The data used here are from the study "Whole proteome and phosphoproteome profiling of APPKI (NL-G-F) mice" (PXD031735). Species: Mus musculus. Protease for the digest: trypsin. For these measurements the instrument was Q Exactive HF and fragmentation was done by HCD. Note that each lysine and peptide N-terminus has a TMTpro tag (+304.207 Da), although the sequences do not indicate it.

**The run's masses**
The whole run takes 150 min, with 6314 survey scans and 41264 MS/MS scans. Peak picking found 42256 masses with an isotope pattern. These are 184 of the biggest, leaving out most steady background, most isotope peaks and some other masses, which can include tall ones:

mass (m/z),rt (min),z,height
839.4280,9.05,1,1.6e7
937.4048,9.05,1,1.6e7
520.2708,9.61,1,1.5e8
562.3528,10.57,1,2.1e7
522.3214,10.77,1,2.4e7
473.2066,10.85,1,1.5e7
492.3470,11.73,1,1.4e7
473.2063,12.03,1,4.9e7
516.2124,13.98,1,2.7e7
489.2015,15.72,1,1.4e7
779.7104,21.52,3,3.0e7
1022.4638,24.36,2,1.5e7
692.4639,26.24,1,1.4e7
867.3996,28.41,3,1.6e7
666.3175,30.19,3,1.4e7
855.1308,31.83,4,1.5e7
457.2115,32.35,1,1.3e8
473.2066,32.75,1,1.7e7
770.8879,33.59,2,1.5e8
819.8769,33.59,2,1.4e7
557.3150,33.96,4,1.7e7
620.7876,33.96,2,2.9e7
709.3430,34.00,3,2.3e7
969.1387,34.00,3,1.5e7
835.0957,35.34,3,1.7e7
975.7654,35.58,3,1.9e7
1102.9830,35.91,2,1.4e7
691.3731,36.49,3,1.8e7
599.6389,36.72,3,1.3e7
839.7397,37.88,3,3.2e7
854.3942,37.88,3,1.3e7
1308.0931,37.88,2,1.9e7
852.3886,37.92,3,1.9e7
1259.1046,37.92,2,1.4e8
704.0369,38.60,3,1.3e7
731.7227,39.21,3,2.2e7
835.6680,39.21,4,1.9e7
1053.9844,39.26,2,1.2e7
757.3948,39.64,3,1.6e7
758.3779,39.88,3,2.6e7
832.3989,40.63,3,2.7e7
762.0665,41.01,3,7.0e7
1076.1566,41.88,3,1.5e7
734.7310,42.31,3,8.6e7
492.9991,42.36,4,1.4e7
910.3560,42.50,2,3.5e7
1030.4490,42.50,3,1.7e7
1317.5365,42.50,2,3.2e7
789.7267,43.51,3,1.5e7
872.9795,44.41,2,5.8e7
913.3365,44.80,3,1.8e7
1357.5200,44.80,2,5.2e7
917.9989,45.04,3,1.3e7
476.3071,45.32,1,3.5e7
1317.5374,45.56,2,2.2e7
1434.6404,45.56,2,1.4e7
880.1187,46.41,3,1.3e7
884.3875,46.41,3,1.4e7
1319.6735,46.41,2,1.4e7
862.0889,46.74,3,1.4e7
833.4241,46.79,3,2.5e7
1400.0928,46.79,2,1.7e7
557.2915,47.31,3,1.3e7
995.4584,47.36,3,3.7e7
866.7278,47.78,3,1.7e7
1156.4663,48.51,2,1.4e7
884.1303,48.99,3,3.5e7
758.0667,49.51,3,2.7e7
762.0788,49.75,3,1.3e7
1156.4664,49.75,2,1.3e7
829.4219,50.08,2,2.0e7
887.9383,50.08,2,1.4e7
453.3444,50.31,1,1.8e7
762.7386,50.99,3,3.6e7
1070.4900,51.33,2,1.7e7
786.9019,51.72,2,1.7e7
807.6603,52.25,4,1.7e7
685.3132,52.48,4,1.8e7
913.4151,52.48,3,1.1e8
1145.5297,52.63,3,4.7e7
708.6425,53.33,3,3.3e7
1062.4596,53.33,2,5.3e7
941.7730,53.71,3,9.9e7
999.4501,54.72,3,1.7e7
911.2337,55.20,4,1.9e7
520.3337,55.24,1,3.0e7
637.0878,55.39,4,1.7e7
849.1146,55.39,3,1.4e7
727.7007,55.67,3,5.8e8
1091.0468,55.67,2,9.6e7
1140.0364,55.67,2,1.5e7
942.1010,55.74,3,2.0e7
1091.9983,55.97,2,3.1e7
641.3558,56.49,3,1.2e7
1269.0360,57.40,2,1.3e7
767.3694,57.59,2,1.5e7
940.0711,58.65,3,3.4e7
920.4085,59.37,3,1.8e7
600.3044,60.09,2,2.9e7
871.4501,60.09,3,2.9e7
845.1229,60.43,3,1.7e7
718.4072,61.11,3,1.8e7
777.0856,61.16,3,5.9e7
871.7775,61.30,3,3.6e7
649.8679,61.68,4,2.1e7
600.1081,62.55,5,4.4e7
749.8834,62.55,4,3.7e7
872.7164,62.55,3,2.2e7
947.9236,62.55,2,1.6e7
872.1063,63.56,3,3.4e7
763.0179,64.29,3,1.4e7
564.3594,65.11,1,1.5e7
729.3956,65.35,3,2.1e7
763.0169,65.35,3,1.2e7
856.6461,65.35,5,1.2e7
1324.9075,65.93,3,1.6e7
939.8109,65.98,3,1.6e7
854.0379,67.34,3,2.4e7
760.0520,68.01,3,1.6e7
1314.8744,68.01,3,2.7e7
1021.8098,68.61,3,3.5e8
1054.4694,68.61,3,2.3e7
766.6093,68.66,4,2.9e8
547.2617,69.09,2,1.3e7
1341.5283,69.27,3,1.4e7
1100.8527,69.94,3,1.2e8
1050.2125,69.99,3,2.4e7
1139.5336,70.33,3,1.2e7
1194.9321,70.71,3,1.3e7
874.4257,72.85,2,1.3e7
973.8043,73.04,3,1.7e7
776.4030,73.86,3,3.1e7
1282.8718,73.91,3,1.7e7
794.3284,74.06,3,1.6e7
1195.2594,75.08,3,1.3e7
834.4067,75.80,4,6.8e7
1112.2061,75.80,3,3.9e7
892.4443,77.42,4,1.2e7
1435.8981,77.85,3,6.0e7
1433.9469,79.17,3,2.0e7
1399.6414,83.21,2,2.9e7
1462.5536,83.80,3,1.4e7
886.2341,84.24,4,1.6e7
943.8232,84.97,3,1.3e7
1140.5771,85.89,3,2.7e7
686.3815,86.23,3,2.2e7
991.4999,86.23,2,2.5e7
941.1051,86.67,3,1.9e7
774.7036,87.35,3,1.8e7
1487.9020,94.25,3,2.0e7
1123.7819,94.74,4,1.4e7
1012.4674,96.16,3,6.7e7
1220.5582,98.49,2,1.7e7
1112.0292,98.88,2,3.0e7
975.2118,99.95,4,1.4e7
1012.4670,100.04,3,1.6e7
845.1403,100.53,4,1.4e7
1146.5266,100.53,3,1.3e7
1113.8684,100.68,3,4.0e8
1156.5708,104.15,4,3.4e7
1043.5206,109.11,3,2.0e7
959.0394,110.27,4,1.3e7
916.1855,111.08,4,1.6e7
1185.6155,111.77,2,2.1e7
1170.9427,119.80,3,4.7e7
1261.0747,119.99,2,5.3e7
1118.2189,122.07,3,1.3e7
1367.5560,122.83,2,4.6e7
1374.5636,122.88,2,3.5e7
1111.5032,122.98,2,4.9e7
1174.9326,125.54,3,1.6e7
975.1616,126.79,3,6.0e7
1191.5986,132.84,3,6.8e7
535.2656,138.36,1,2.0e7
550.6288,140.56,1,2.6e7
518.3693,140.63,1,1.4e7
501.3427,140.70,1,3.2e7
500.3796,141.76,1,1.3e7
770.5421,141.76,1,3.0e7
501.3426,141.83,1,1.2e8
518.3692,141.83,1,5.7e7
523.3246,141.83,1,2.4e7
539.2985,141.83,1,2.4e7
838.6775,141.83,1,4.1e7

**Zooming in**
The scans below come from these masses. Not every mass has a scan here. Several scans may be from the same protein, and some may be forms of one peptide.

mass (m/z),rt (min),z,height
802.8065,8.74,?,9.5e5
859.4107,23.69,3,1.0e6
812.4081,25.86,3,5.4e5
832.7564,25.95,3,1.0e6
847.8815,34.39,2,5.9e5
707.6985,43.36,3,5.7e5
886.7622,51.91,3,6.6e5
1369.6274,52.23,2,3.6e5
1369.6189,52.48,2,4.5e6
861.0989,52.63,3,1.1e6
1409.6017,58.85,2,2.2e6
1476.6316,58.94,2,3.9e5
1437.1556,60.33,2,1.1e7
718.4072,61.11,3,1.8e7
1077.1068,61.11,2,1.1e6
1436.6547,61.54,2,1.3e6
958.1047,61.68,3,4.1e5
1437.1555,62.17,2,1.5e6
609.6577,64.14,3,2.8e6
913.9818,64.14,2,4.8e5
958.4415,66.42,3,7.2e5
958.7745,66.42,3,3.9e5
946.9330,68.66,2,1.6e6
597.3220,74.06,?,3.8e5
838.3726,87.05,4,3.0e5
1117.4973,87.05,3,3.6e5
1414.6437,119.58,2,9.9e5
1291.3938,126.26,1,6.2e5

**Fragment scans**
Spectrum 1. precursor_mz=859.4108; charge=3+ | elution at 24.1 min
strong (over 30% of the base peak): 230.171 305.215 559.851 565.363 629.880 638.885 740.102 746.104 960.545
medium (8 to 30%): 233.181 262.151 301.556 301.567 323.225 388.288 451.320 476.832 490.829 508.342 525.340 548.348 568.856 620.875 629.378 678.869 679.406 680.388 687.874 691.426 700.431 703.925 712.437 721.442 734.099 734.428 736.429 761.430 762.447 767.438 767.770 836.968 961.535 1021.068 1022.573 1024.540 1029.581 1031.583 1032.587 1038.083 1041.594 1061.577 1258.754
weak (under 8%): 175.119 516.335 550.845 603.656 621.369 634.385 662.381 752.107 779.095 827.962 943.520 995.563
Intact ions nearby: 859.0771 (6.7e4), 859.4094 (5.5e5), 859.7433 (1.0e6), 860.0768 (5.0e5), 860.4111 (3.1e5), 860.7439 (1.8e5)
ID: SRKS[Phospho]SGT[Phospho]PT[Phospho]M[Oxidation]NGGK
Probability correct: 0.85
Other contenders: SRKSS[Phospho]GT[Phospho]PT[Phospho]M[Oxidation]NGGK (prob. 0.05)
Too few site-determining ions to place the modification firmly.
Source protein: Fibroblast growth factor 12 (Fgf12, P61329)
Peak identities, taking the likeliest candidate:
  451.320 y1+
  508.342 y2+
  565.363 y3+
  679.406 y4+
  548.348 b2+
  490.829 b3++
  662.381 y4-NH3+
  762.447 y5-CH4SO+
  525.340 b4-H3PO4++
  568.856 b5-H3PO4++
  687.874 b7-H3PO4++
  305.215 cleaved tag

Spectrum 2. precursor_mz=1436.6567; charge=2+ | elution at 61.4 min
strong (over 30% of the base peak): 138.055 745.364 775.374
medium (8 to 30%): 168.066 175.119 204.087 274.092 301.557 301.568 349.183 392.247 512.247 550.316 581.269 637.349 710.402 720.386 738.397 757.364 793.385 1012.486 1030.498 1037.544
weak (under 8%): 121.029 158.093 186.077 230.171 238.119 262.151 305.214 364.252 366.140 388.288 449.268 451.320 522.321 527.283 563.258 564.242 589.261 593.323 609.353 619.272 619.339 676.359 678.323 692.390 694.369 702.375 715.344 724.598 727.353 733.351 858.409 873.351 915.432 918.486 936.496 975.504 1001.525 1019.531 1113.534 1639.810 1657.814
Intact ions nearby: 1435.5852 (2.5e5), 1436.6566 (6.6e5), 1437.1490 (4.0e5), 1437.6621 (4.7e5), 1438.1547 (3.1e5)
ID: SGTSTPTTPGSTAIT[Phospho]PGTPPS[Phospho]YSSR
Probability correct: 0.50
Other contenders: SGTSTPTT[Phospho]PGSTAITPGTPPS[Phospho]YSSR (prob. 0.15); SGTSTPTTPGS[Phospho]TAITPGTPPS[Phospho]YSSR (prob. 0.15); SGTSTPTTPGST[Phospho]AITPGTPPS[Phospho]YSSR (prob. 0.10)
Too few site-determining ions to place the modification firmly.
Source protein: Microtubule-associated protein 2 (Map2, P20357)
Peak identities, taking the likeliest candidate:
  175.119 y1+
  262.151 y2+
  349.183 y3+
  512.247 y4+
  873.351 y7+
  392.247 b1+
  449.268 b2+
  550.316 b3+
  637.349 b4+
  738.397 b5+
  936.496 b7+
  1037.544 b8+
  158.093 y1-NH3+
  581.269 y5-H3PO4+
  678.323 y6-H3PO4+
  775.374 y7-H3PO4+
  1030.498 y10-H3PO4+
  619.339 b4-H2O+
  720.386 b5-H2O+
  918.486 b7-H2O+
  1019.531 b8-H2O+
  364.252 a1+
  522.321 a3+
  609.353 a4+
  710.402 a5+
  366.140 internal-AIT[Phospho]
  527.283 internal-PGSTAI
  305.214 cleaved tag

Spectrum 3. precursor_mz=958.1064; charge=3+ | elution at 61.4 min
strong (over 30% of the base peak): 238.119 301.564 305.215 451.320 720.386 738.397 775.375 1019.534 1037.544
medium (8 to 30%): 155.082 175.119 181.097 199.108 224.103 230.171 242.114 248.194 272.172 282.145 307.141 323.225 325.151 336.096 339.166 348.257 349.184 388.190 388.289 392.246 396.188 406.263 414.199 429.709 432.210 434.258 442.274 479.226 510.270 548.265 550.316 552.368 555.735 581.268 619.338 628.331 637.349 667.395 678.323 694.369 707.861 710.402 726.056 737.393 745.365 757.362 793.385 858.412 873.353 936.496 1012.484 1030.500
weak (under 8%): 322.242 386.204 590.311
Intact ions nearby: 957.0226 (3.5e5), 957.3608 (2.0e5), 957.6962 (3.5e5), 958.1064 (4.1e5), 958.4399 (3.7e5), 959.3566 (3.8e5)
ID: SGTSTPTTPGSTAIT[Phospho]PGTPPS[Phospho]YSSR
Probability correct: 0.55
Other contenders: SGTSTPTTPGSTAITPGT[Phospho]PPS[Phospho]YSSR (prob. 0.20); SGTSTPTTPGS[Phospho]TAITPGTPPS[Phospho]YSSR (prob. 0.05); SGTSTPTTPGST[Phospho]AITPGTPPS[Phospho]YSSR (prob. 0.05)
Too few site-determining ions to place the modification firmly.
Source protein: Microtubule-associated protein 2 (Map2, P20357)
Peak identities, taking the likeliest candidate:
  175.119 y1+
  349.184 y3+
  873.353 y7+
  392.246 b1+
  550.316 b3+
  637.349 b4+
  738.397 b5+
  936.496 b7+
  1037.544 b8+
  581.268 y5-H3PO4+
  678.323 y6-H3PO4+
  775.375 y7-H3PO4+
  388.190 y7-H3PO4++
  1030.500 y10-H3PO4+
  555.735 y10-H2O++
  619.338 b4-H2O+
  720.386 b5-H2O+
  1019.534 b8-H2O+
  710.402 a5+
  224.103 internal-PGS-H2O
  242.114 internal-PGS
  336.096 internal-T[Phospho]PG
  414.199 internal-PGSTA
  305.215 cleaved tag

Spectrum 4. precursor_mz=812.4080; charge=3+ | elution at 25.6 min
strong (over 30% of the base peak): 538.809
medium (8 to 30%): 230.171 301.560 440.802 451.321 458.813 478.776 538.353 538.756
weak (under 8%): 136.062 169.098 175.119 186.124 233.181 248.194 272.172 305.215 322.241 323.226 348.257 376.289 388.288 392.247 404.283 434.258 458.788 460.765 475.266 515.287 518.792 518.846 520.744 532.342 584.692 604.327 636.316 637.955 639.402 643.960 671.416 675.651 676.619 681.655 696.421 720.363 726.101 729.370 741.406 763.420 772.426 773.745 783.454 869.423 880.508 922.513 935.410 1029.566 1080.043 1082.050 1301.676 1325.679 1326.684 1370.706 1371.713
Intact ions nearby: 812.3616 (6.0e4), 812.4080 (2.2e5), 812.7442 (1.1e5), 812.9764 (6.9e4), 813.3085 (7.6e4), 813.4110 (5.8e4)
ID: VQRPEDASGGSS[Phospho]PSGTSK
Probability correct: 0.85
Other contenders: VQRPEDASGGS[Phospho]SPSGTSK (prob. 0.10)
Too few site-determining ions to place the modification firmly.
Source protein: Ena/VASP-like protein (Evl, P70429)
Peak identities, taking the likeliest candidate:
  451.321 y1+
  538.353 y2+
  639.402 y3+
  696.421 y4+
  783.454 y5+
  880.508 y6+
  404.283 b1+
  532.342 b2+
  1029.566 b6+
  515.287 b6++
  1301.676 b10+
  475.266 y7-H3PO4++
  671.416 b3-NH3+
  1370.706 b11-H2O+
  729.370 b12-H3PO4++
  376.289 a1+
  305.215 cleaved tag
  1371.713 b11-H2O+ isotope

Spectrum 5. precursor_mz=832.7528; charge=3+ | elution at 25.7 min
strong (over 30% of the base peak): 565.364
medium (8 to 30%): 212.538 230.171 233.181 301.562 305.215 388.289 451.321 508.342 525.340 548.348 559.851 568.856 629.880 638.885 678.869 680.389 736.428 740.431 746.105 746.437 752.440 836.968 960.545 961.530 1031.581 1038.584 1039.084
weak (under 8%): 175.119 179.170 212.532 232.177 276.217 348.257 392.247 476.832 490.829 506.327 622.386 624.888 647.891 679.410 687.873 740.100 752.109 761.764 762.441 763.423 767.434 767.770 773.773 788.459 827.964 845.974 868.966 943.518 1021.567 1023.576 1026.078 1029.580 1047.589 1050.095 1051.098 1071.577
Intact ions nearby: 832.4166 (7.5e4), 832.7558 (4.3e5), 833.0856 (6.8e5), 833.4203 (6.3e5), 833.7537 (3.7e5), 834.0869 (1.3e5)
Against scan 1, this peptide measures about 79.97 Da lighter. Recurring here: that scan's b2+, b3++, y1+, y2+, y3+ and y4+.
ID: SRKS[Phospho]SGT[Phospho]PTM[Oxidation]NGGK
Probability correct: 0.75
Other contenders: SRKS[Phospho]SGTPT[Phospho]M[Oxidation]NGGK (prob. 0.15); SRKSS[Phospho]GT[Phospho]PTM[Oxidation]NGGK (prob. 0.05)
Too few site-determining ions to place the modification firmly.
Source protein: Fibroblast growth factor 12 (Fgf12, P61329)
Peak identities, taking the likeliest candidate:
  451.321 y1+
  508.342 y2+
  565.364 y3+
  679.410 y4+
  392.247 b1+
  548.348 b2+
  490.829 b3++
  762.441 y5-CH4SO+
  960.545 y7-CH4SO+
  525.340 b4-H3PO4++
  568.856 b5-H3PO4++
  687.873 b7-H3PO4++
  305.215 cleaved tag

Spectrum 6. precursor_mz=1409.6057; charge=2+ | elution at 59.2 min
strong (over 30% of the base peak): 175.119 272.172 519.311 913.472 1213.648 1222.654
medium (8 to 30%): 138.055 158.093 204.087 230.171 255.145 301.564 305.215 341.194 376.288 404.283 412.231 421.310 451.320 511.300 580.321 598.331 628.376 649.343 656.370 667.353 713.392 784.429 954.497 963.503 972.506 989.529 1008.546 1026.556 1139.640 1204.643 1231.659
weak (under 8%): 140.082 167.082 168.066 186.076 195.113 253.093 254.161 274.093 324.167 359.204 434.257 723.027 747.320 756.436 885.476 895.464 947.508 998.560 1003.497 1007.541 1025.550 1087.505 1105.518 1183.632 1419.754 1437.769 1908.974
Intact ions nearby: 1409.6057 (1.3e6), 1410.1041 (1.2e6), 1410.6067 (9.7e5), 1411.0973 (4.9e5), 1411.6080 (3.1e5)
ID: VDHGAEIIT[Phospho]QS[Phospho]PS[Phospho]RSSVAS[Phospho]PR
Probability correct: 0.30
Other contenders: VDHGAEIIT[Phospho]QS[Phospho]PSRS[Phospho]SVAS[Phospho]PR (prob. 0.30); VDHGAEIITQS[Phospho]PS[Phospho]RS[Phospho]SVAS[Phospho]PR (prob. 0.20); VDHGAEIIT[Phospho]QS[Phospho]PSRSS[Phospho]VAS[Phospho]PR (prob. 0.05)
Too few site-determining ions to place the modification firmly.
Source protein: Microtubule-associated protein 2 (Map2, P20357)
Peak identities, taking the likeliest candidate:
  175.119 y1+
  272.172 y2+
  404.283 b1+
  519.311 b2+
  656.370 b3+
  713.392 b4+
  784.429 b5+
  913.472 b6+
  1026.556 b7+
  1139.640 b8+
  158.093 y1-NH3+
  254.161 y2-H2O+
  255.145 y2-NH3+
  341.194 y3-H3PO4+
  412.231 y4-H3PO4+
  511.300 y5-H3PO4+
  598.331 y6-H3PO4+
  1105.518 y10-H3PO4+
  895.464 b6-H2O+
  1008.546 b7-H2O+
  376.288 a1+
  628.376 a3+
  756.436 a5+
  885.476 a6+
  998.560 a7+
  253.093 internal-DH
  305.215 cleaved tag

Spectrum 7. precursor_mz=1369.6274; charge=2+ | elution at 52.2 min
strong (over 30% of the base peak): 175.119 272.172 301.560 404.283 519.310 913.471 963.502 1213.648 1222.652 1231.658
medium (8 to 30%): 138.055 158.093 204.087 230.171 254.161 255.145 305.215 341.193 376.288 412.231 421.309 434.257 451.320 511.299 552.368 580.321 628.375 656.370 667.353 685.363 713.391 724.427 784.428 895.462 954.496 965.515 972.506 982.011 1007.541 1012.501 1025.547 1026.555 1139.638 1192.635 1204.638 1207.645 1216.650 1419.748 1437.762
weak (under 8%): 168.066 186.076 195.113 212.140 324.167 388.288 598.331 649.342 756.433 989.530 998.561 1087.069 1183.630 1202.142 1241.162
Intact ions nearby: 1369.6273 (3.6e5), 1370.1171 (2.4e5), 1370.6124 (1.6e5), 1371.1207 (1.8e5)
ID: VDHGAEIIT[Phospho]QS[Phospho]PSRSSVAS[Phospho]PR
Probability correct: 0.45
Other contenders: VDHGAEIITQS[Phospho]PS[Phospho]RSSVAS[Phospho]PR (prob. 0.30); VDHGAEIIT[Phospho]QSPS[Phospho]RSSVAS[Phospho]PR (prob. 0.05)
Too few site-determining ions to place the modification firmly.
Source protein: Microtubule-associated protein 2 (Map2, P20357), if the peptide is right
Peak identities, taking the likeliest candidate:
  175.119 y1+
  272.172 y2+
  404.283 b1+
  519.310 b2+
  656.370 b3+
  713.391 b4+
  784.428 b5+
  913.471 b6+
  1026.555 b7+
  1139.638 b8+
  158.093 y1-NH3+
  254.161 y2-H2O+
  255.145 y2-NH3+
  341.193 y3-H3PO4+
  412.231 y4-H3PO4+
  511.299 y5-H3PO4+
  598.331 y6-H3PO4+
  685.363 y7-H3PO4+
  1025.547 y10-H3PO4+
  895.462 b6-H2O+
  376.288 a1+
  628.375 a3+
  756.433 a5+
  998.561 a7+
  305.215 cleaved tag

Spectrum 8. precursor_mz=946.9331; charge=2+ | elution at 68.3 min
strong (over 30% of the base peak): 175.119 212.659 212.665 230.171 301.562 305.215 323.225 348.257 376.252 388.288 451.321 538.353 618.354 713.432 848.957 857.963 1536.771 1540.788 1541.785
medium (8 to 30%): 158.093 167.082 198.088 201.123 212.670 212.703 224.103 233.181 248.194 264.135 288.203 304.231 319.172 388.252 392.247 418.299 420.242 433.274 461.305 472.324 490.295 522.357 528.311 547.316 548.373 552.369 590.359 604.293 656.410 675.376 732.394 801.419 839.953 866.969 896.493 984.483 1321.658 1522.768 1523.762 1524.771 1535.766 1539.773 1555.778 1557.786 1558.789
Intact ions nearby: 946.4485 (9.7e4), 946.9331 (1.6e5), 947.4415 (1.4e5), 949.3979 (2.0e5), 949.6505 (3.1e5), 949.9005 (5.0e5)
ID: AGGGAGGS[Phospho]GGS[Phospho]GPSAILR
Probability correct: 0.98
Source protein: Voltage-dependent calcium channel gamma-8 subunit (Cacng8, Q8VHW2)
Peak identities:
  175.119 y1+
  288.203 y2+
  472.324 y4+
  656.410 y6+
  713.432 y7+
  376.252 b1+
  433.274 b2+
  490.295 b3+
  547.316 b4+
  618.354 b5+
  675.376 b6+
  732.394 b7+
  158.093 y1-NH3+
  420.242 y9-H3PO4++
  896.493 y10-H3PO4+
  801.419 b8-H3PO4+
  348.257 a1+
  590.359 a5+
  305.215 cleaved tag

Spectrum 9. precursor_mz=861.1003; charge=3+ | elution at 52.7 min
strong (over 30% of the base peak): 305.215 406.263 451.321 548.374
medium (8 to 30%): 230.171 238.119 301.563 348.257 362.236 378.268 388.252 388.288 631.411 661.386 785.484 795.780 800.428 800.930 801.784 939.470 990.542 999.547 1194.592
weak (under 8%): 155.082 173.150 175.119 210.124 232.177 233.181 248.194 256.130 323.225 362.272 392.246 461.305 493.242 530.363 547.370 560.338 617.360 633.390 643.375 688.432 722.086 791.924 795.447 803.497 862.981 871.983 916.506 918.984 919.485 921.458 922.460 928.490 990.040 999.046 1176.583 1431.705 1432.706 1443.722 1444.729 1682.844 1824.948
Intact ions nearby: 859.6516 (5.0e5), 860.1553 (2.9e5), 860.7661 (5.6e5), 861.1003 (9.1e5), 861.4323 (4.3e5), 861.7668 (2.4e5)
ID: TPGTPGTPSYPRT[Phospho]PGT[Phospho]PK as its M+1 isotope
Probability correct: 0.80
Other contenders: TPGTPGTPS[Phospho]YPRTPGT[Phospho]PK as its M+1 isotope (prob. 0.10)
Too few site-determining ions to place the modification firmly.
Source protein: Microtubule-associated protein 2 (Map2, P20357)
Peak identities, taking the likeliest candidate:
  451.321 y1+
  548.374 y2+
  406.263 b1+
  560.338 b3+
  661.386 b4+
  916.506 b7+
  530.363 y2-H2O+
  631.411 y3-H3PO4+
  688.432 y4-H3PO4+
  785.484 y5-H3PO4+
  643.375 b4-H2O+
  800.428 b13-H3PO4++
  378.268 a1+
  633.390 a4+
  155.082 internal-PG
  238.119 internal-PGT-H2O
  256.130 internal-PGT
  305.215 cleaved tag
  800.930 b13-H3PO4++ isotope

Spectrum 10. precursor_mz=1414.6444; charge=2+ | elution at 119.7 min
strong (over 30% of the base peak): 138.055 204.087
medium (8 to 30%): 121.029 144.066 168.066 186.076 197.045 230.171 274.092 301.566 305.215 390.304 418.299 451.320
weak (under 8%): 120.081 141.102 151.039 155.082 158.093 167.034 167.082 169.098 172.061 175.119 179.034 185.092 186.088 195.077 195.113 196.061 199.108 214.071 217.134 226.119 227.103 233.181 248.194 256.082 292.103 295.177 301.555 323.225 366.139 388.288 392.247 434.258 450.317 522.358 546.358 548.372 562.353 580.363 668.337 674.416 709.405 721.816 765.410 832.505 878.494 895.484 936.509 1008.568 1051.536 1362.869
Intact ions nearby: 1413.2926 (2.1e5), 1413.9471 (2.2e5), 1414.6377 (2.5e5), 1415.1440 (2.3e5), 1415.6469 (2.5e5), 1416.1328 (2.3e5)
ID: IQQFDDGGS[Phospho]DEEDIWEEK
Probability correct: 0.99
Source protein: Serine/threonine-protein phosphatase 6 regulatory subunit 3 (Ppp6r3, Q922D4)
Peak identities:
  451.320 y1+
  580.363 y2+
  709.405 y3+
  895.484 y4+
  1008.568 y5+
  418.299 b1+
  546.358 b2+
  674.416 b3+
  936.509 b5+
  1051.536 b6+
  562.353 y2-H2O+
  390.304 a1+
  120.081 Imm-F
  305.215 cleaved tag

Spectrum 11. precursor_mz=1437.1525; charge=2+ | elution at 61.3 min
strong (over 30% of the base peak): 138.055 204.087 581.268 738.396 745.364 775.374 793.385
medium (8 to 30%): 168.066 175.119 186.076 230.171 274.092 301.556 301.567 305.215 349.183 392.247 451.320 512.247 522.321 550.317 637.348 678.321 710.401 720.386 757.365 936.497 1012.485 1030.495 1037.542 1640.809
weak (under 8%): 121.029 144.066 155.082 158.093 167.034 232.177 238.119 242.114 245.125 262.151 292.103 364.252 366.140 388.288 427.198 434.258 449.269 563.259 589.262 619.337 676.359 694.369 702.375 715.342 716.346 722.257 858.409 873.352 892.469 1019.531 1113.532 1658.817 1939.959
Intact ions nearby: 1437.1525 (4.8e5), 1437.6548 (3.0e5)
ID: SGTSTPTTPGSTAIT[Phospho]PGTPPS[Phospho]YSSR as its M+1 isotope
Probability correct: 0.60
Other contenders: SGTSTPTTPGS[Phospho]TAITPGTPPS[Phospho]YSSR as its M+1 isotope (prob. 0.20); SGTSTPTTPGST[Phospho]AITPGTPPS[Phospho]YSSR as its M+1 isotope (prob. 0.15)
Too few site-determining ions to place the modification firmly.
Source protein: Microtubule-associated protein 2 (Map2, P20357)
Peak identities, taking the likeliest candidate:
  175.119 y1+
  262.151 y2+
  349.183 y3+
  512.247 y4+
  873.352 y7+
  392.247 b1+
  449.269 b2+
  550.317 b3+
  637.348 b4+
  738.396 b5+
  936.497 b7+
  1037.542 b8+
  158.093 y1-NH3+
  245.125 y2-NH3+
  581.268 y5-H3PO4+
  678.321 y6-H3PO4+
  775.374 y7-H3PO4+
  1030.495 y10-H3PO4+
  619.337 b4-H2O+
  720.386 b5-H2O+
  1019.531 b8-H2O+
  364.252 a1+
  522.321 a3+
  710.401 a5+
  155.082 internal-PG
  242.114 internal-PGS
  366.140 internal-AIT[Phospho]
  305.215 cleaved tag

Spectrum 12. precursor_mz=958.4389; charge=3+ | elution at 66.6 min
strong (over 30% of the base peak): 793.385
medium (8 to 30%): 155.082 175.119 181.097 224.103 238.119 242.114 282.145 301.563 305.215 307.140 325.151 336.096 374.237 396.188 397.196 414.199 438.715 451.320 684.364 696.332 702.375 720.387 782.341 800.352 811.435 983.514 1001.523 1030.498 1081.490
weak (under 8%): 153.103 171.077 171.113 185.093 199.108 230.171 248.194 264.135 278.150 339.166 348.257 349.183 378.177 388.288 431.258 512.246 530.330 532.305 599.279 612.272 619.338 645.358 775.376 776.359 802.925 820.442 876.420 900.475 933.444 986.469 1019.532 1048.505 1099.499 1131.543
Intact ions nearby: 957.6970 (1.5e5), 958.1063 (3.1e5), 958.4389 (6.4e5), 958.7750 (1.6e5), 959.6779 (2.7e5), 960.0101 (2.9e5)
ID: S[Phospho]GTSTPTTPGSTAITPGT[Phospho]PPSYSSR as its M+1 isotope
Probability correct: 0.90
Source protein: Microtubule-associated protein 2 (Map2, P20357)
Peak identities:
  175.119 y1+
  349.183 y3+
  512.246 y4+
  599.279 y5+
  696.332 y6+
  793.385 y7+
  397.196 y7++
  775.376 y7-H2O+
  776.359 y7-NH3+
  876.420 y8-H3PO4+
  438.715 y8-H3PO4++
  933.444 y9-H3PO4+
  1030.498 y10-H3PO4+
  1131.543 y11-H3PO4+
  431.258 b2-H3PO4+
  532.305 b3-H3PO4+
  612.272 b3-H2O+
  619.338 b4-H3PO4+
  720.387 b5-H3PO4+
  800.352 b5-H2O+
  1019.532 b8-H3PO4+
  1099.499 b8-H2O+
  155.082 internal-PG
  171.113 internal-TP-CO
  181.097 internal-TP-H2O
  185.093 internal-PS
  199.108 internal-TP
  224.103 internal-PGS-H2O
  242.114 internal-PGS
  264.135 internal-PPS-H2O
  282.145 internal-PPS
  336.096 internal-PGT[Phospho]
  414.199 internal-PGSTA
  305.215 cleaved tag

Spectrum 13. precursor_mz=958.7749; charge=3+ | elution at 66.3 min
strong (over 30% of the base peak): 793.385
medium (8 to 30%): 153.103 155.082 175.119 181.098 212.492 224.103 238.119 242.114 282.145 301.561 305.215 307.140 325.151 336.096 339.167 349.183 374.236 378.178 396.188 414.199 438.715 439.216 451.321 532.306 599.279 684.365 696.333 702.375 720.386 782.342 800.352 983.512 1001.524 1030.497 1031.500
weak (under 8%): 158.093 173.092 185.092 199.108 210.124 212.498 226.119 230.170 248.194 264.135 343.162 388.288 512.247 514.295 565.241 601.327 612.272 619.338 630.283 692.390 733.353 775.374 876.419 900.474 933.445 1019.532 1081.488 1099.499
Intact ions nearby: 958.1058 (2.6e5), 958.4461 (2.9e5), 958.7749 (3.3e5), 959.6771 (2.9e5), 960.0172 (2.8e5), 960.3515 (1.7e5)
ID: S[Phospho]GTSTPTTPGSTAITPGT[Phospho]PPSYSSR as its M+2 isotope
Probability correct: 0.90
Other contenders: SGT[Phospho]STPTTPGSTAITPGT[Phospho]PPSYSSR as its M+2 isotope (prob. 0.05)
Too few site-determining ions to place the modification firmly.
Source protein: Microtubule-associated protein 2 (Map2, P20357)
Peak identities, taking the likeliest candidate:
  175.119 y1+
  349.183 y3+
  512.247 y4+
  599.279 y5+
  696.333 y6+
  793.385 y7+
  630.283 b3+
  158.093 y1-NH3+
  775.374 y7-H2O+
  876.419 y8-H3PO4+
  438.715 y8-H3PO4++
  933.445 y9-H3PO4+
  1030.497 y10-H3PO4+
  532.306 b3-H3PO4+
  612.272 b3-H2O+
  619.338 b4-H3PO4+
  720.386 b5-H3PO4+
  800.352 b5-H2O+
  1019.532 b8-H3PO4+
  1099.499 b8-H2O+
  224.103 internal-PGS-H2O
  242.114 internal-PGS
  264.135 internal-PPS-H2O
  282.145 internal-PPS
  336.096 internal-PGT[Phospho]
  343.162 internal-TPGS
  414.199 internal-PGSTA
  305.215 cleaved tag
  439.216 y8-H3PO4++ isotope
  1031.500 y10-H3PO4+ isotope

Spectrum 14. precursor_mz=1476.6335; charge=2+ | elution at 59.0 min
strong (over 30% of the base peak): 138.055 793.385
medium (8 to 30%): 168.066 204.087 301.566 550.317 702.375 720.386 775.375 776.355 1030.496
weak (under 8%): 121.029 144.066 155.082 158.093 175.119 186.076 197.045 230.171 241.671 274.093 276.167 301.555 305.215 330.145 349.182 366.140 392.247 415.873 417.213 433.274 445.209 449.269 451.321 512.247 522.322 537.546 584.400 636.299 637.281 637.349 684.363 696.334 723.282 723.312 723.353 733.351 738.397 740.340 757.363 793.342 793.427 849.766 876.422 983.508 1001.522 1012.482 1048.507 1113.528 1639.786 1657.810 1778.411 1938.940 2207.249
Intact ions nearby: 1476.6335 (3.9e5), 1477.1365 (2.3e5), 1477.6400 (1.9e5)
ID: SGTSTPT[Phospho]T[Phospho]PGSTAITPGT[Phospho]PPSYSSR
Probability correct: 0.35
Other contenders: SGTSTPT[Phospho]T[Phospho]PGSTAIT[Phospho]PGTPPSYSSR (prob. 0.30); SGTSTPTT[Phospho]PGS[Phospho]TAITPGT[Phospho]PPSYSSR (prob. 0.05); SGTSTPTT[Phospho]PGS[Phospho]TAIT[Phospho]PGTPPSYSSR (prob. 0.05)
Too few site-determining ions to place the modification firmly.
Source protein: Microtubule-associated protein 2 (Map2, P20357), if the peptide is right
Peak identities, taking the likeliest candidate:
  175.119 y1+
  349.182 y3+
  512.247 y4+
  696.334 y6+
  793.385 y7+
  392.247 b1+
  449.269 b2+
  550.317 b3+
  637.349 b4+
  738.397 b5+
  158.093 y1-NH3+
  775.375 y7-H2O+
  776.355 y7-NH3+
  876.422 y8-H3PO4+
  1030.496 y10-H3PO4+
  1657.810 y17-H3PO4+
  720.386 b5-H2O+
  522.322 a3+
  155.082 internal-PG
  445.209 internal-PPSY
  305.215 cleaved tag

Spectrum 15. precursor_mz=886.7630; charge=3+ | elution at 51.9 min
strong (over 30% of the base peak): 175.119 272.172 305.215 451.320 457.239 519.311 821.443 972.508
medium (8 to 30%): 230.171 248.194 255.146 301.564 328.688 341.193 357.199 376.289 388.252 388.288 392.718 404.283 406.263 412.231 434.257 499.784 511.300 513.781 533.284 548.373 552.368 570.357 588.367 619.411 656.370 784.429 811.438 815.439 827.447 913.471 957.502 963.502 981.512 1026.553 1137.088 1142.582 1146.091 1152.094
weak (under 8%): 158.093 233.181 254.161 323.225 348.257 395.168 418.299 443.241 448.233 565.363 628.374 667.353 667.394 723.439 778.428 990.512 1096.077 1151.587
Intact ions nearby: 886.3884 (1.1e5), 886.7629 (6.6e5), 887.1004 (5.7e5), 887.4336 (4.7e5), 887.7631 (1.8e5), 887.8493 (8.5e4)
ID: VDHGAEIITQS[Phospho]PSRSSVAS[Phospho]PR
Probability correct: 0.35
Other contenders: VDHGAEIITQSPS[Phospho]RSSVAS[Phospho]PR (prob. 0.20); VDHGAEIITQSPSRSS[Phospho]VAS[Phospho]PR (prob. 0.20); VDHGAEIITQSPSRS[Phospho]SVAS[Phospho]PR (prob. 0.15)
Too few site-determining ions to place the modification firmly.
Source protein: Microtubule-associated protein 2 (Map2, P20357)
Peak identities, taking the likeliest candidate:
  175.119 y1+
  272.172 y2+
  404.283 b1+
  519.311 b2+
  656.370 b3+
  328.688 b3++
  357.199 b4++
  784.429 b5+
  392.718 b5++
  913.471 b6+
  457.239 b6++
  1026.553 b7+
  513.781 b7++
  158.093 y1-NH3+
  254.161 y2-H2O+
  255.146 y2-NH3+
  341.193 y3-H3PO4+
  412.231 y4-H3PO4+
  511.300 y5-H3PO4+
  448.233 b6-H2O++
  811.438 b13-H3PO4++
  376.289 a1+
  628.374 a3+
  395.168 internal-HGAE
  305.215 cleaved tag

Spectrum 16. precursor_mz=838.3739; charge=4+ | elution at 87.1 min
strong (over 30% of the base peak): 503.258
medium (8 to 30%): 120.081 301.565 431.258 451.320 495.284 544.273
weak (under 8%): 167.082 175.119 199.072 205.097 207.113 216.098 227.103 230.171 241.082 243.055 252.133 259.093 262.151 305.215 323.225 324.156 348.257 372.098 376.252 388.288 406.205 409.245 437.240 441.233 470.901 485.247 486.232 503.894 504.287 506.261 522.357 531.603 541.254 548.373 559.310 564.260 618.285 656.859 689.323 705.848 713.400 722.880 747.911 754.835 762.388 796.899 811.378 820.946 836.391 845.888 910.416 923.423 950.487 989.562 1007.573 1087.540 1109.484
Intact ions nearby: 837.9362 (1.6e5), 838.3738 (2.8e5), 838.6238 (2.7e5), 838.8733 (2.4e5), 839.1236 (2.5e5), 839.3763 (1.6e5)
ID: GS[Phospho]PVRHS[Phospho]PPELSQEEFGESFADPGSSR
Probability correct: 0.99
Source protein: Protein transport protein Sec16A (Sec16a, E9QAT4)
Peak identities:
  175.119 y1+
  262.151 y2+
  406.205 y4+
  503.258 y5+
  252.133 y5++
  618.285 y6+
  689.323 y7+
  836.391 y8+
  923.423 y9+
  1109.484 y11+
  441.233 b5++
  754.835 b10++
  811.378 b11++
  541.254 b11+++
  485.247 y5-H2O+
  486.232 y5-NH3+
  431.258 b2-H3PO4+
  1087.540 b7-H3PO4+
  544.273 b7-H3PO4++
  705.848 b10-H3PO4++
  762.388 b11-H3PO4++
  845.888 b12-H2O++
  910.416 b13-NH3++
  205.097 internal-FG
  216.098 internal-SQ
  227.103 internal-PE
  241.082 internal-EE-H2O
  259.093 internal-EE
  324.156 internal-PPE
  437.240 internal-PPEL
  120.081 Imm-F
  305.215 cleaved tag

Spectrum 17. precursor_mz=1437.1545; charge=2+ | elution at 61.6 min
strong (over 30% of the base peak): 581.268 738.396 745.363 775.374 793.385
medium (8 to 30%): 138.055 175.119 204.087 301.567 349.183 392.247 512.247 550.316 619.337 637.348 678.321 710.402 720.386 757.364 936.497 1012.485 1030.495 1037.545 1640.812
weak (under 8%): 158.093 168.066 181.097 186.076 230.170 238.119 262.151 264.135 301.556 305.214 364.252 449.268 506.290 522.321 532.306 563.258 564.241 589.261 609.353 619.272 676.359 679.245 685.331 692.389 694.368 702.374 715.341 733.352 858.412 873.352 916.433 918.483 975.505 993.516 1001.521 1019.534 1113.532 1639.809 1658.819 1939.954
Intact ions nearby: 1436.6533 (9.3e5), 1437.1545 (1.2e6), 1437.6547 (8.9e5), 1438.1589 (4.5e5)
ID: SGTSTPTTPGSTAIT[Phospho]PGTPPS[Phospho]YSSR as its M+1 isotope
Probability correct: 0.60
Other contenders: SGTSTPTTPGS[Phospho]TAITPGTPPS[Phospho]YSSR as its M+1 isotope (prob. 0.20); SGTSTPTTPGST[Phospho]AITPGTPPS[Phospho]YSSR as its M+1 isotope (prob. 0.15)
Too few site-determining ions to place the modification firmly.
Source protein: Microtubule-associated protein 2 (Map2, P20357)
Peak identities, taking the likeliest candidate:
  175.119 y1+
  262.151 y2+
  349.183 y3+
  512.247 y4+
  679.245 y5+
  873.352 y7+
  392.247 b1+
  449.268 b2+
  550.316 b3+
  637.348 b4+
  738.396 b5+
  936.497 b7+
  1037.545 b8+
  158.093 y1-NH3+
  581.268 y5-H3PO4+
  678.321 y6-H3PO4+
  775.374 y7-H3PO4+
  1030.495 y10-H3PO4+
  532.306 b3-H2O+
  619.337 b4-H2O+
  720.386 b5-H2O+
  918.483 b7-H2O+
  1019.534 b8-H2O+
  364.252 a1+
  522.321 a3+
  609.353 a4+
  710.402 a5+
  305.214 cleaved tag

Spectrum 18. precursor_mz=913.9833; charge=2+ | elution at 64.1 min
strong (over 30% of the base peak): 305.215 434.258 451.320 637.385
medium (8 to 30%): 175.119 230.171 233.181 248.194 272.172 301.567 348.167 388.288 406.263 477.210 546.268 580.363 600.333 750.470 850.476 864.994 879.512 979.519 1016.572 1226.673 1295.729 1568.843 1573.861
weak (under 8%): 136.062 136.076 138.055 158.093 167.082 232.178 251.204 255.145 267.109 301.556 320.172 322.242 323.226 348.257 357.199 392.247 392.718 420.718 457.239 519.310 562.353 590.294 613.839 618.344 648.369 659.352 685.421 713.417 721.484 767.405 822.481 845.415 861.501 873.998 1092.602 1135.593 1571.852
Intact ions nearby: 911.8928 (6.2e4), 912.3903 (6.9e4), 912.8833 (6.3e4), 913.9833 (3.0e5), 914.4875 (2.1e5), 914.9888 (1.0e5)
ID: EPS[Phospho]LHEIGEK
Probability correct: 0.99
Source protein: Fibroblast growth factor 12 (Fgf12, P61329)
Peak identities:
  451.320 y1+
  580.363 y2+
  637.385 y3+
  750.470 y4+
  879.512 y5+
  1016.572 y6+
  434.258 b1+
  562.353 y2-H2O+
  861.501 y5-H2O+
  1295.729 y9-H3PO4+
  648.369 y9-H3PO4++
  600.333 b3-H3PO4+
  713.417 b4-H3PO4+
  850.476 b5-H3PO4+
  979.519 b6-H3PO4+
  1092.602 b7-H3PO4+
  406.263 a1+
  864.994 prec-H3PO4++
  267.109 internal-HE
  305.215 cleaved tag

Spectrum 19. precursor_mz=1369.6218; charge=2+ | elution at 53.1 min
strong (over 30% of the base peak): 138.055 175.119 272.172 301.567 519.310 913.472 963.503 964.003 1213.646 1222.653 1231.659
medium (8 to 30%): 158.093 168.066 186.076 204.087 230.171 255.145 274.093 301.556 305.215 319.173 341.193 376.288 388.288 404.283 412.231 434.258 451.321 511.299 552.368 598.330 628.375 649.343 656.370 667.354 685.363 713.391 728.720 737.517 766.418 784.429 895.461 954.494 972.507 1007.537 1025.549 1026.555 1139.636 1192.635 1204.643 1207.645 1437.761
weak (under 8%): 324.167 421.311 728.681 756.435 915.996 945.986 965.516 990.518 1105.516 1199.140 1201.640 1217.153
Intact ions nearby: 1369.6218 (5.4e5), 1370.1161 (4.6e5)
ID: VDHGAEIITQS[Phospho]PS[Phospho]RSSVAS[Phospho]PR
Probability correct: 0.45
Other contenders: VDHGAEIIT[Phospho]QS[Phospho]PSRSSVAS[Phospho]PR (prob. 0.30); VDHGAEIITQS[Phospho]PSRS[Phospho]SVAS[Phospho]PR (prob. 0.10); VDHGAEIIT[Phospho]QSPS[Phospho]RSSVAS[Phospho]PR (prob. 0.05)
Too few site-determining ions to place the modification firmly.
Source protein: Microtubule-associated protein 2 (Map2, P20357)
Peak identities, taking the likeliest candidate:
  175.119 y1+
  272.172 y2+
  404.283 b1+
  519.310 b2+
  656.370 b3+
  713.391 b4+
  784.429 b5+
  913.472 b6+
  1026.555 b7+
  1139.636 b8+
  158.093 y1-NH3+
  255.145 y2-NH3+
  341.193 y3-H3PO4+
  412.231 y4-H3PO4+
  511.299 y5-H3PO4+
  598.330 y6-H3PO4+
  685.363 y7-H3PO4+
  1105.516 y10-H3PO4+
  766.418 b5-H2O+
  895.461 b6-H2O+
  1437.761 b11-H3PO4+
  376.288 a1+
  628.375 a3+
  756.435 a5+
  305.215 cleaved tag

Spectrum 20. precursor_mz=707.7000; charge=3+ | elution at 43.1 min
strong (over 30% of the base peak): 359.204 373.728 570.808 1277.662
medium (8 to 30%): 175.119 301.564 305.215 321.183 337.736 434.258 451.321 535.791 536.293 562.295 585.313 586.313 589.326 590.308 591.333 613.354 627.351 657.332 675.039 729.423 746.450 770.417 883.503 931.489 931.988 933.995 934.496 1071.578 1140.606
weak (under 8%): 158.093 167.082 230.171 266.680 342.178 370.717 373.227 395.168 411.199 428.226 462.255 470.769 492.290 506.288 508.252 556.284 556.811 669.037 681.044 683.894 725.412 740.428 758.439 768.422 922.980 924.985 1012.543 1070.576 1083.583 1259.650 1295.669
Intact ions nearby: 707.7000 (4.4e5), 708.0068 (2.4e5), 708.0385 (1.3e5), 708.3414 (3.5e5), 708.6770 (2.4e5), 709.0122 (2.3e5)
ID: ARVDHGAEIITQS[Phospho]PSR
Probability correct: 0.95
Source protein: Microtubule-associated protein 2 (Map2, P20357)
Peak identities:
  175.119 y1+
  359.204 y3+
  266.680 b2++
  746.450 b4+
  373.728 b4++
  883.503 b5+
  470.769 b6++
  506.288 b7++
  1140.606 b8+
  570.808 b8++
  627.351 b9++
  683.894 b10++
  158.093 y1-NH3+
  342.178 y3-NH3+
  428.226 y4-H3PO4+
  556.284 y5-H3PO4+
  657.332 y6-H3PO4+
  770.417 y7-H3PO4+
  1012.543 y9-H3PO4+
  1083.583 y10-H3PO4+
  1277.662 y12-H3PO4+
  729.423 b4-NH3+
  462.255 b6-NH3++
  562.295 b8-NH3++
  725.412 b11-H2O++
  675.039 prec-H3PO4+++
  395.168 internal-HGAE
  305.215 cleaved tag

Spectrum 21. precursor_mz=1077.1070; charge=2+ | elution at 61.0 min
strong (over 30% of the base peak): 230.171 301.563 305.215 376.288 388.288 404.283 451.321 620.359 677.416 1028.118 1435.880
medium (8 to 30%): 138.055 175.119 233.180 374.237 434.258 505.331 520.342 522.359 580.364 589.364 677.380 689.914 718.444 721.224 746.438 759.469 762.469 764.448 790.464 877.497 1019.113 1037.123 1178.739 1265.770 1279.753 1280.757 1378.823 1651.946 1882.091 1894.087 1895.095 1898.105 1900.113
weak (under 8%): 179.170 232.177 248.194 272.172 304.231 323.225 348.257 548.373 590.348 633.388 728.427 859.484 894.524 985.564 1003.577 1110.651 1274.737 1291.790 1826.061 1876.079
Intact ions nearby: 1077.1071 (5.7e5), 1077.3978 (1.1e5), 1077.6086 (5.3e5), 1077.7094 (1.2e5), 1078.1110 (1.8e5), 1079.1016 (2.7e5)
ID: VTDGISKS[Phospho]PEK
Probability correct: 0.95
Source protein: Microtubule-associated protein 2 (Map2, P20357)
Peak identities:
  451.321 y1+
  580.364 y2+
  677.416 y3+
  404.283 b1+
  505.331 b2+
  620.359 b3+
  677.380 b4+
  790.464 b5+
  877.497 b6+
  746.438 y4-H3PO4+
  1178.739 y5-H3PO4+
  1265.770 y6-H3PO4+
  633.388 y6-H3PO4++
  1435.880 y8-H3PO4+
  718.444 y8-H3PO4++
  1651.946 y10-H3PO4+
  859.484 b6-H2O+
  1291.790 b7-H2O+
  1378.823 b8-H3PO4+
  689.914 b8-H3PO4++
  376.288 a1+
  762.469 a5+
  1028.118 prec-H3PO4++
  520.342 internal-SK
  305.215 cleaved tag

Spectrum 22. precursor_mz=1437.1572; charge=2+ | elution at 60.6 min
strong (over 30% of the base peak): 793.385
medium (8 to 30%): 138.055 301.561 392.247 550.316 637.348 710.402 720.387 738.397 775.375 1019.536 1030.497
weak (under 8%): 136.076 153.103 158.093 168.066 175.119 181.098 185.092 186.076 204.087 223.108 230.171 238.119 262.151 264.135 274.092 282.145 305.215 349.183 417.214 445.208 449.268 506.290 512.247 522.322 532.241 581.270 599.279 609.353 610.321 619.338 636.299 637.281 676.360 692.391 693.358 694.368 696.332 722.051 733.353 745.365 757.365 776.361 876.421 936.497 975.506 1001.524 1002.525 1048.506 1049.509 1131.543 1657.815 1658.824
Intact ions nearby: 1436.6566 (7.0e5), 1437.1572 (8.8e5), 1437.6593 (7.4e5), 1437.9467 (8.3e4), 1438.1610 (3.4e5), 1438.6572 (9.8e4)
ID: SGTSTPTT[Phospho]PGSTAITPGT[Phospho]PPSYSSR as its M+1 isotope
Probability correct: 0.60
Other contenders: SGTSTPTT[Phospho]PGSTAIT[Phospho]PGTPPSYSSR as its M+1 isotope (prob. 0.30)
Too few site-determining ions to place the modification firmly.
Source protein: Microtubule-associated protein 2 (Map2, P20357)
Peak identities, taking the likeliest candidate:
  175.119 y1+
  262.151 y2+
  349.183 y3+
  512.247 y4+
  599.279 y5+
  696.332 y6+
  793.385 y7+
  392.247 b1+
  449.268 b2+
  550.316 b3+
  637.348 b4+
  738.397 b5+
  936.497 b7+
  158.093 y1-NH3+
  581.270 y5-H2O+
  775.375 y7-H2O+
  776.361 y7-NH3+
  876.421 y8-H3PO4+
  1030.497 y10-H3PO4+
  1131.543 y11-H3PO4+
  1657.815 y17-H3PO4+
  619.338 b4-H2O+
  720.387 b5-H2O+
  1019.536 b8-H3PO4+
  522.322 a3+
  609.353 a4+
  710.402 a5+
  185.092 internal-PS
  264.135 internal-PPS-H2O
  282.145 internal-PPS
  445.208 internal-PPSY
  532.241 internal-PPSYS
  136.076 Imm-Y
  305.215 cleaved tag
  1658.824 y17-H3PO4+ isotope

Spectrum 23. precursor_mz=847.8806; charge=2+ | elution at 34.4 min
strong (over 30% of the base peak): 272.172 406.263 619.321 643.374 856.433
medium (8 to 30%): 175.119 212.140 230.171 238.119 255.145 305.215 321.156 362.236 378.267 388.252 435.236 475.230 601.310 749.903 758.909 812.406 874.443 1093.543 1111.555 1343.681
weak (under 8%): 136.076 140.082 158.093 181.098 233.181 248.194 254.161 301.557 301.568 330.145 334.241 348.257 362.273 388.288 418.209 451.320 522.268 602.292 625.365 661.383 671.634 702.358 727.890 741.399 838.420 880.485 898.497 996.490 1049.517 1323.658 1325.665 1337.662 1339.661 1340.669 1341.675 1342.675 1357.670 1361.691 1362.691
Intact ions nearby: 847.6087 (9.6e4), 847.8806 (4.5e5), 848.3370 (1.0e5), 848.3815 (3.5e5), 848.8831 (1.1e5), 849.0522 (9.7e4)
ID: T[Phospho]PGTPGT[Phospho]PSYPR
Probability correct: 0.55
Other contenders: TPGT[Phospho]PGT[Phospho]PSYPR (prob. 0.45)
Too few site-determining ions to place the modification firmly.
Source protein: Microtubule-associated protein 2 (Map2, P20357)
Peak identities, taking the likeliest candidate:
  175.119 y1+
  272.172 y2+
  435.236 y3+
  522.268 y4+
  619.321 y5+
  158.093 y1-NH3+
  254.161 y2-H2O+
  255.145 y2-NH3+
  418.209 y3-NH3+
  601.310 y5-H2O+
  602.292 y5-NH3+
  702.358 y6-H3PO4+
  856.433 y8-H3PO4+
  1111.555 y11-H3PO4+
  643.374 b4-H3PO4+
  136.076 Imm-Y
  305.215 cleaved tag

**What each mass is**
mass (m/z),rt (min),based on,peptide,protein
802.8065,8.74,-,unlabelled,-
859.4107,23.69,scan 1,SRKS[Phospho]SGT[Phospho]PT[Phospho]M[Oxidation]NGGK (site uncertain),Fgf12
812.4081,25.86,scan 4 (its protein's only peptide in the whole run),VQRPEDASGGSS[Phospho]PSGTSK (site uncertain),Evl (rests on one peptide)
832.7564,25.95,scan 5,SRKS[Phospho]SGT[Phospho]PTM[Oxidation]NGGK (site uncertain),Fgf12
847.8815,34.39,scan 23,T[Phospho]PGTPGT[Phospho]PSYPR (site uncertain),Map2
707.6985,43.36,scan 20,ARVDHGAEIITQS[Phospho]PSR,Map2
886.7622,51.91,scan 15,VDHGAEIITQS[Phospho]PSRSSVAS[Phospho]PR (site uncertain),Map2
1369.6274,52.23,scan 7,VDHGAEIIT[Phospho]QS[Phospho]PSRSSVAS[Phospho]PR (only a guess),"Map2, if the peptide is right"
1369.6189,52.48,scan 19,VDHGAEIITQS[Phospho]PS[Phospho]RSSVAS[Phospho]PR (site uncertain),Map2
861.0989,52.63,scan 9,TPGTPGTPSYPRT[Phospho]PGT[Phospho]PK as its M+1 isotope (site uncertain),Map2
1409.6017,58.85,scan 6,VDHGAEIIT[Phospho]QS[Phospho]PS[Phospho]RSSVAS[Phospho]PR (site uncertain),Map2
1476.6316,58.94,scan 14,SGTSTPT[Phospho]T[Phospho]PGSTAITPGT[Phospho]PPSYSSR (only a guess),"Map2, if the peptide is right"
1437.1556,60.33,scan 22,SGTSTPTT[Phospho]PGSTAITPGT[Phospho]PPSYSSR as its M+1 isotope (site uncertain),Map2
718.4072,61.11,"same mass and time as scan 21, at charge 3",VTDGISKS[Phospho]PEK,Map2
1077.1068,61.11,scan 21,VTDGISKS[Phospho]PEK,Map2
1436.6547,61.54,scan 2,SGTSTPTTPGSTAIT[Phospho]PGTPPS[Phospho]YSSR (site uncertain),Map2
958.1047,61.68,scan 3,SGTSTPTTPGSTAIT[Phospho]PGTPPS[Phospho]YSSR (site uncertain),Map2
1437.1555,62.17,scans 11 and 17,SGTSTPTTPGSTAIT[Phospho]PGTPPS[Phospho]YSSR as its M+1 isotope (site uncertain),Map2
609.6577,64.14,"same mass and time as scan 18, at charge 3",EPS[Phospho]LHEIGEK,Fgf12
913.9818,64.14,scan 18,EPS[Phospho]LHEIGEK,Fgf12
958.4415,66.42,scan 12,S[Phospho]GTSTPTTPGSTAITPGT[Phospho]PPSYSSR as its M+1 isotope,Map2
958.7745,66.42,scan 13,S[Phospho]GTSTPTTPGSTAITPGT[Phospho]PPSYSSR as its M+2 isotope (site uncertain),Map2
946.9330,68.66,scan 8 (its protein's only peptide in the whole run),AGGGAGGS[Phospho]GGS[Phospho]GPSAILR,Cacng8 (rests on one peptide)
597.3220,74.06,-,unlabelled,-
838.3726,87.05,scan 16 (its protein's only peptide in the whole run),GS[Phospho]PVRHS[Phospho]PPELSQEEFGESFADPGSSR,Sec16a (rests on one peptide)
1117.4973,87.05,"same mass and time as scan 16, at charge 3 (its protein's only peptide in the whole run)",GS[Phospho]PVRHS[Phospho]PPELSQEEFGESFADPGSSR,Sec16a (rests on one peptide)
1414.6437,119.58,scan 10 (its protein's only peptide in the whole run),IQQFDDGGS[Phospho]DEEDIWEEK,Ppp6r3 (rests on one peptide)
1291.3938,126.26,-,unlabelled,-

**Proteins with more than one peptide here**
- Scans 1, 5 and 18: 2 peptides of Fibroblast growth factor 12 (Fgf12, P61329). These scans cover residues 210-219 and 223-236 of its 243 residues.
- Scans 2, 3, 6, 9, 11, 12, 13, 15, 17, 19, 20, 21, 22 and 23: 6 peptides of Microtubule-associated protein 2 (Map2, P20357). These scans cover residues 1532-1542, 1592-1634 and 1771-1793 of its 1828 residues. Scans 7 and 14 may belong here too.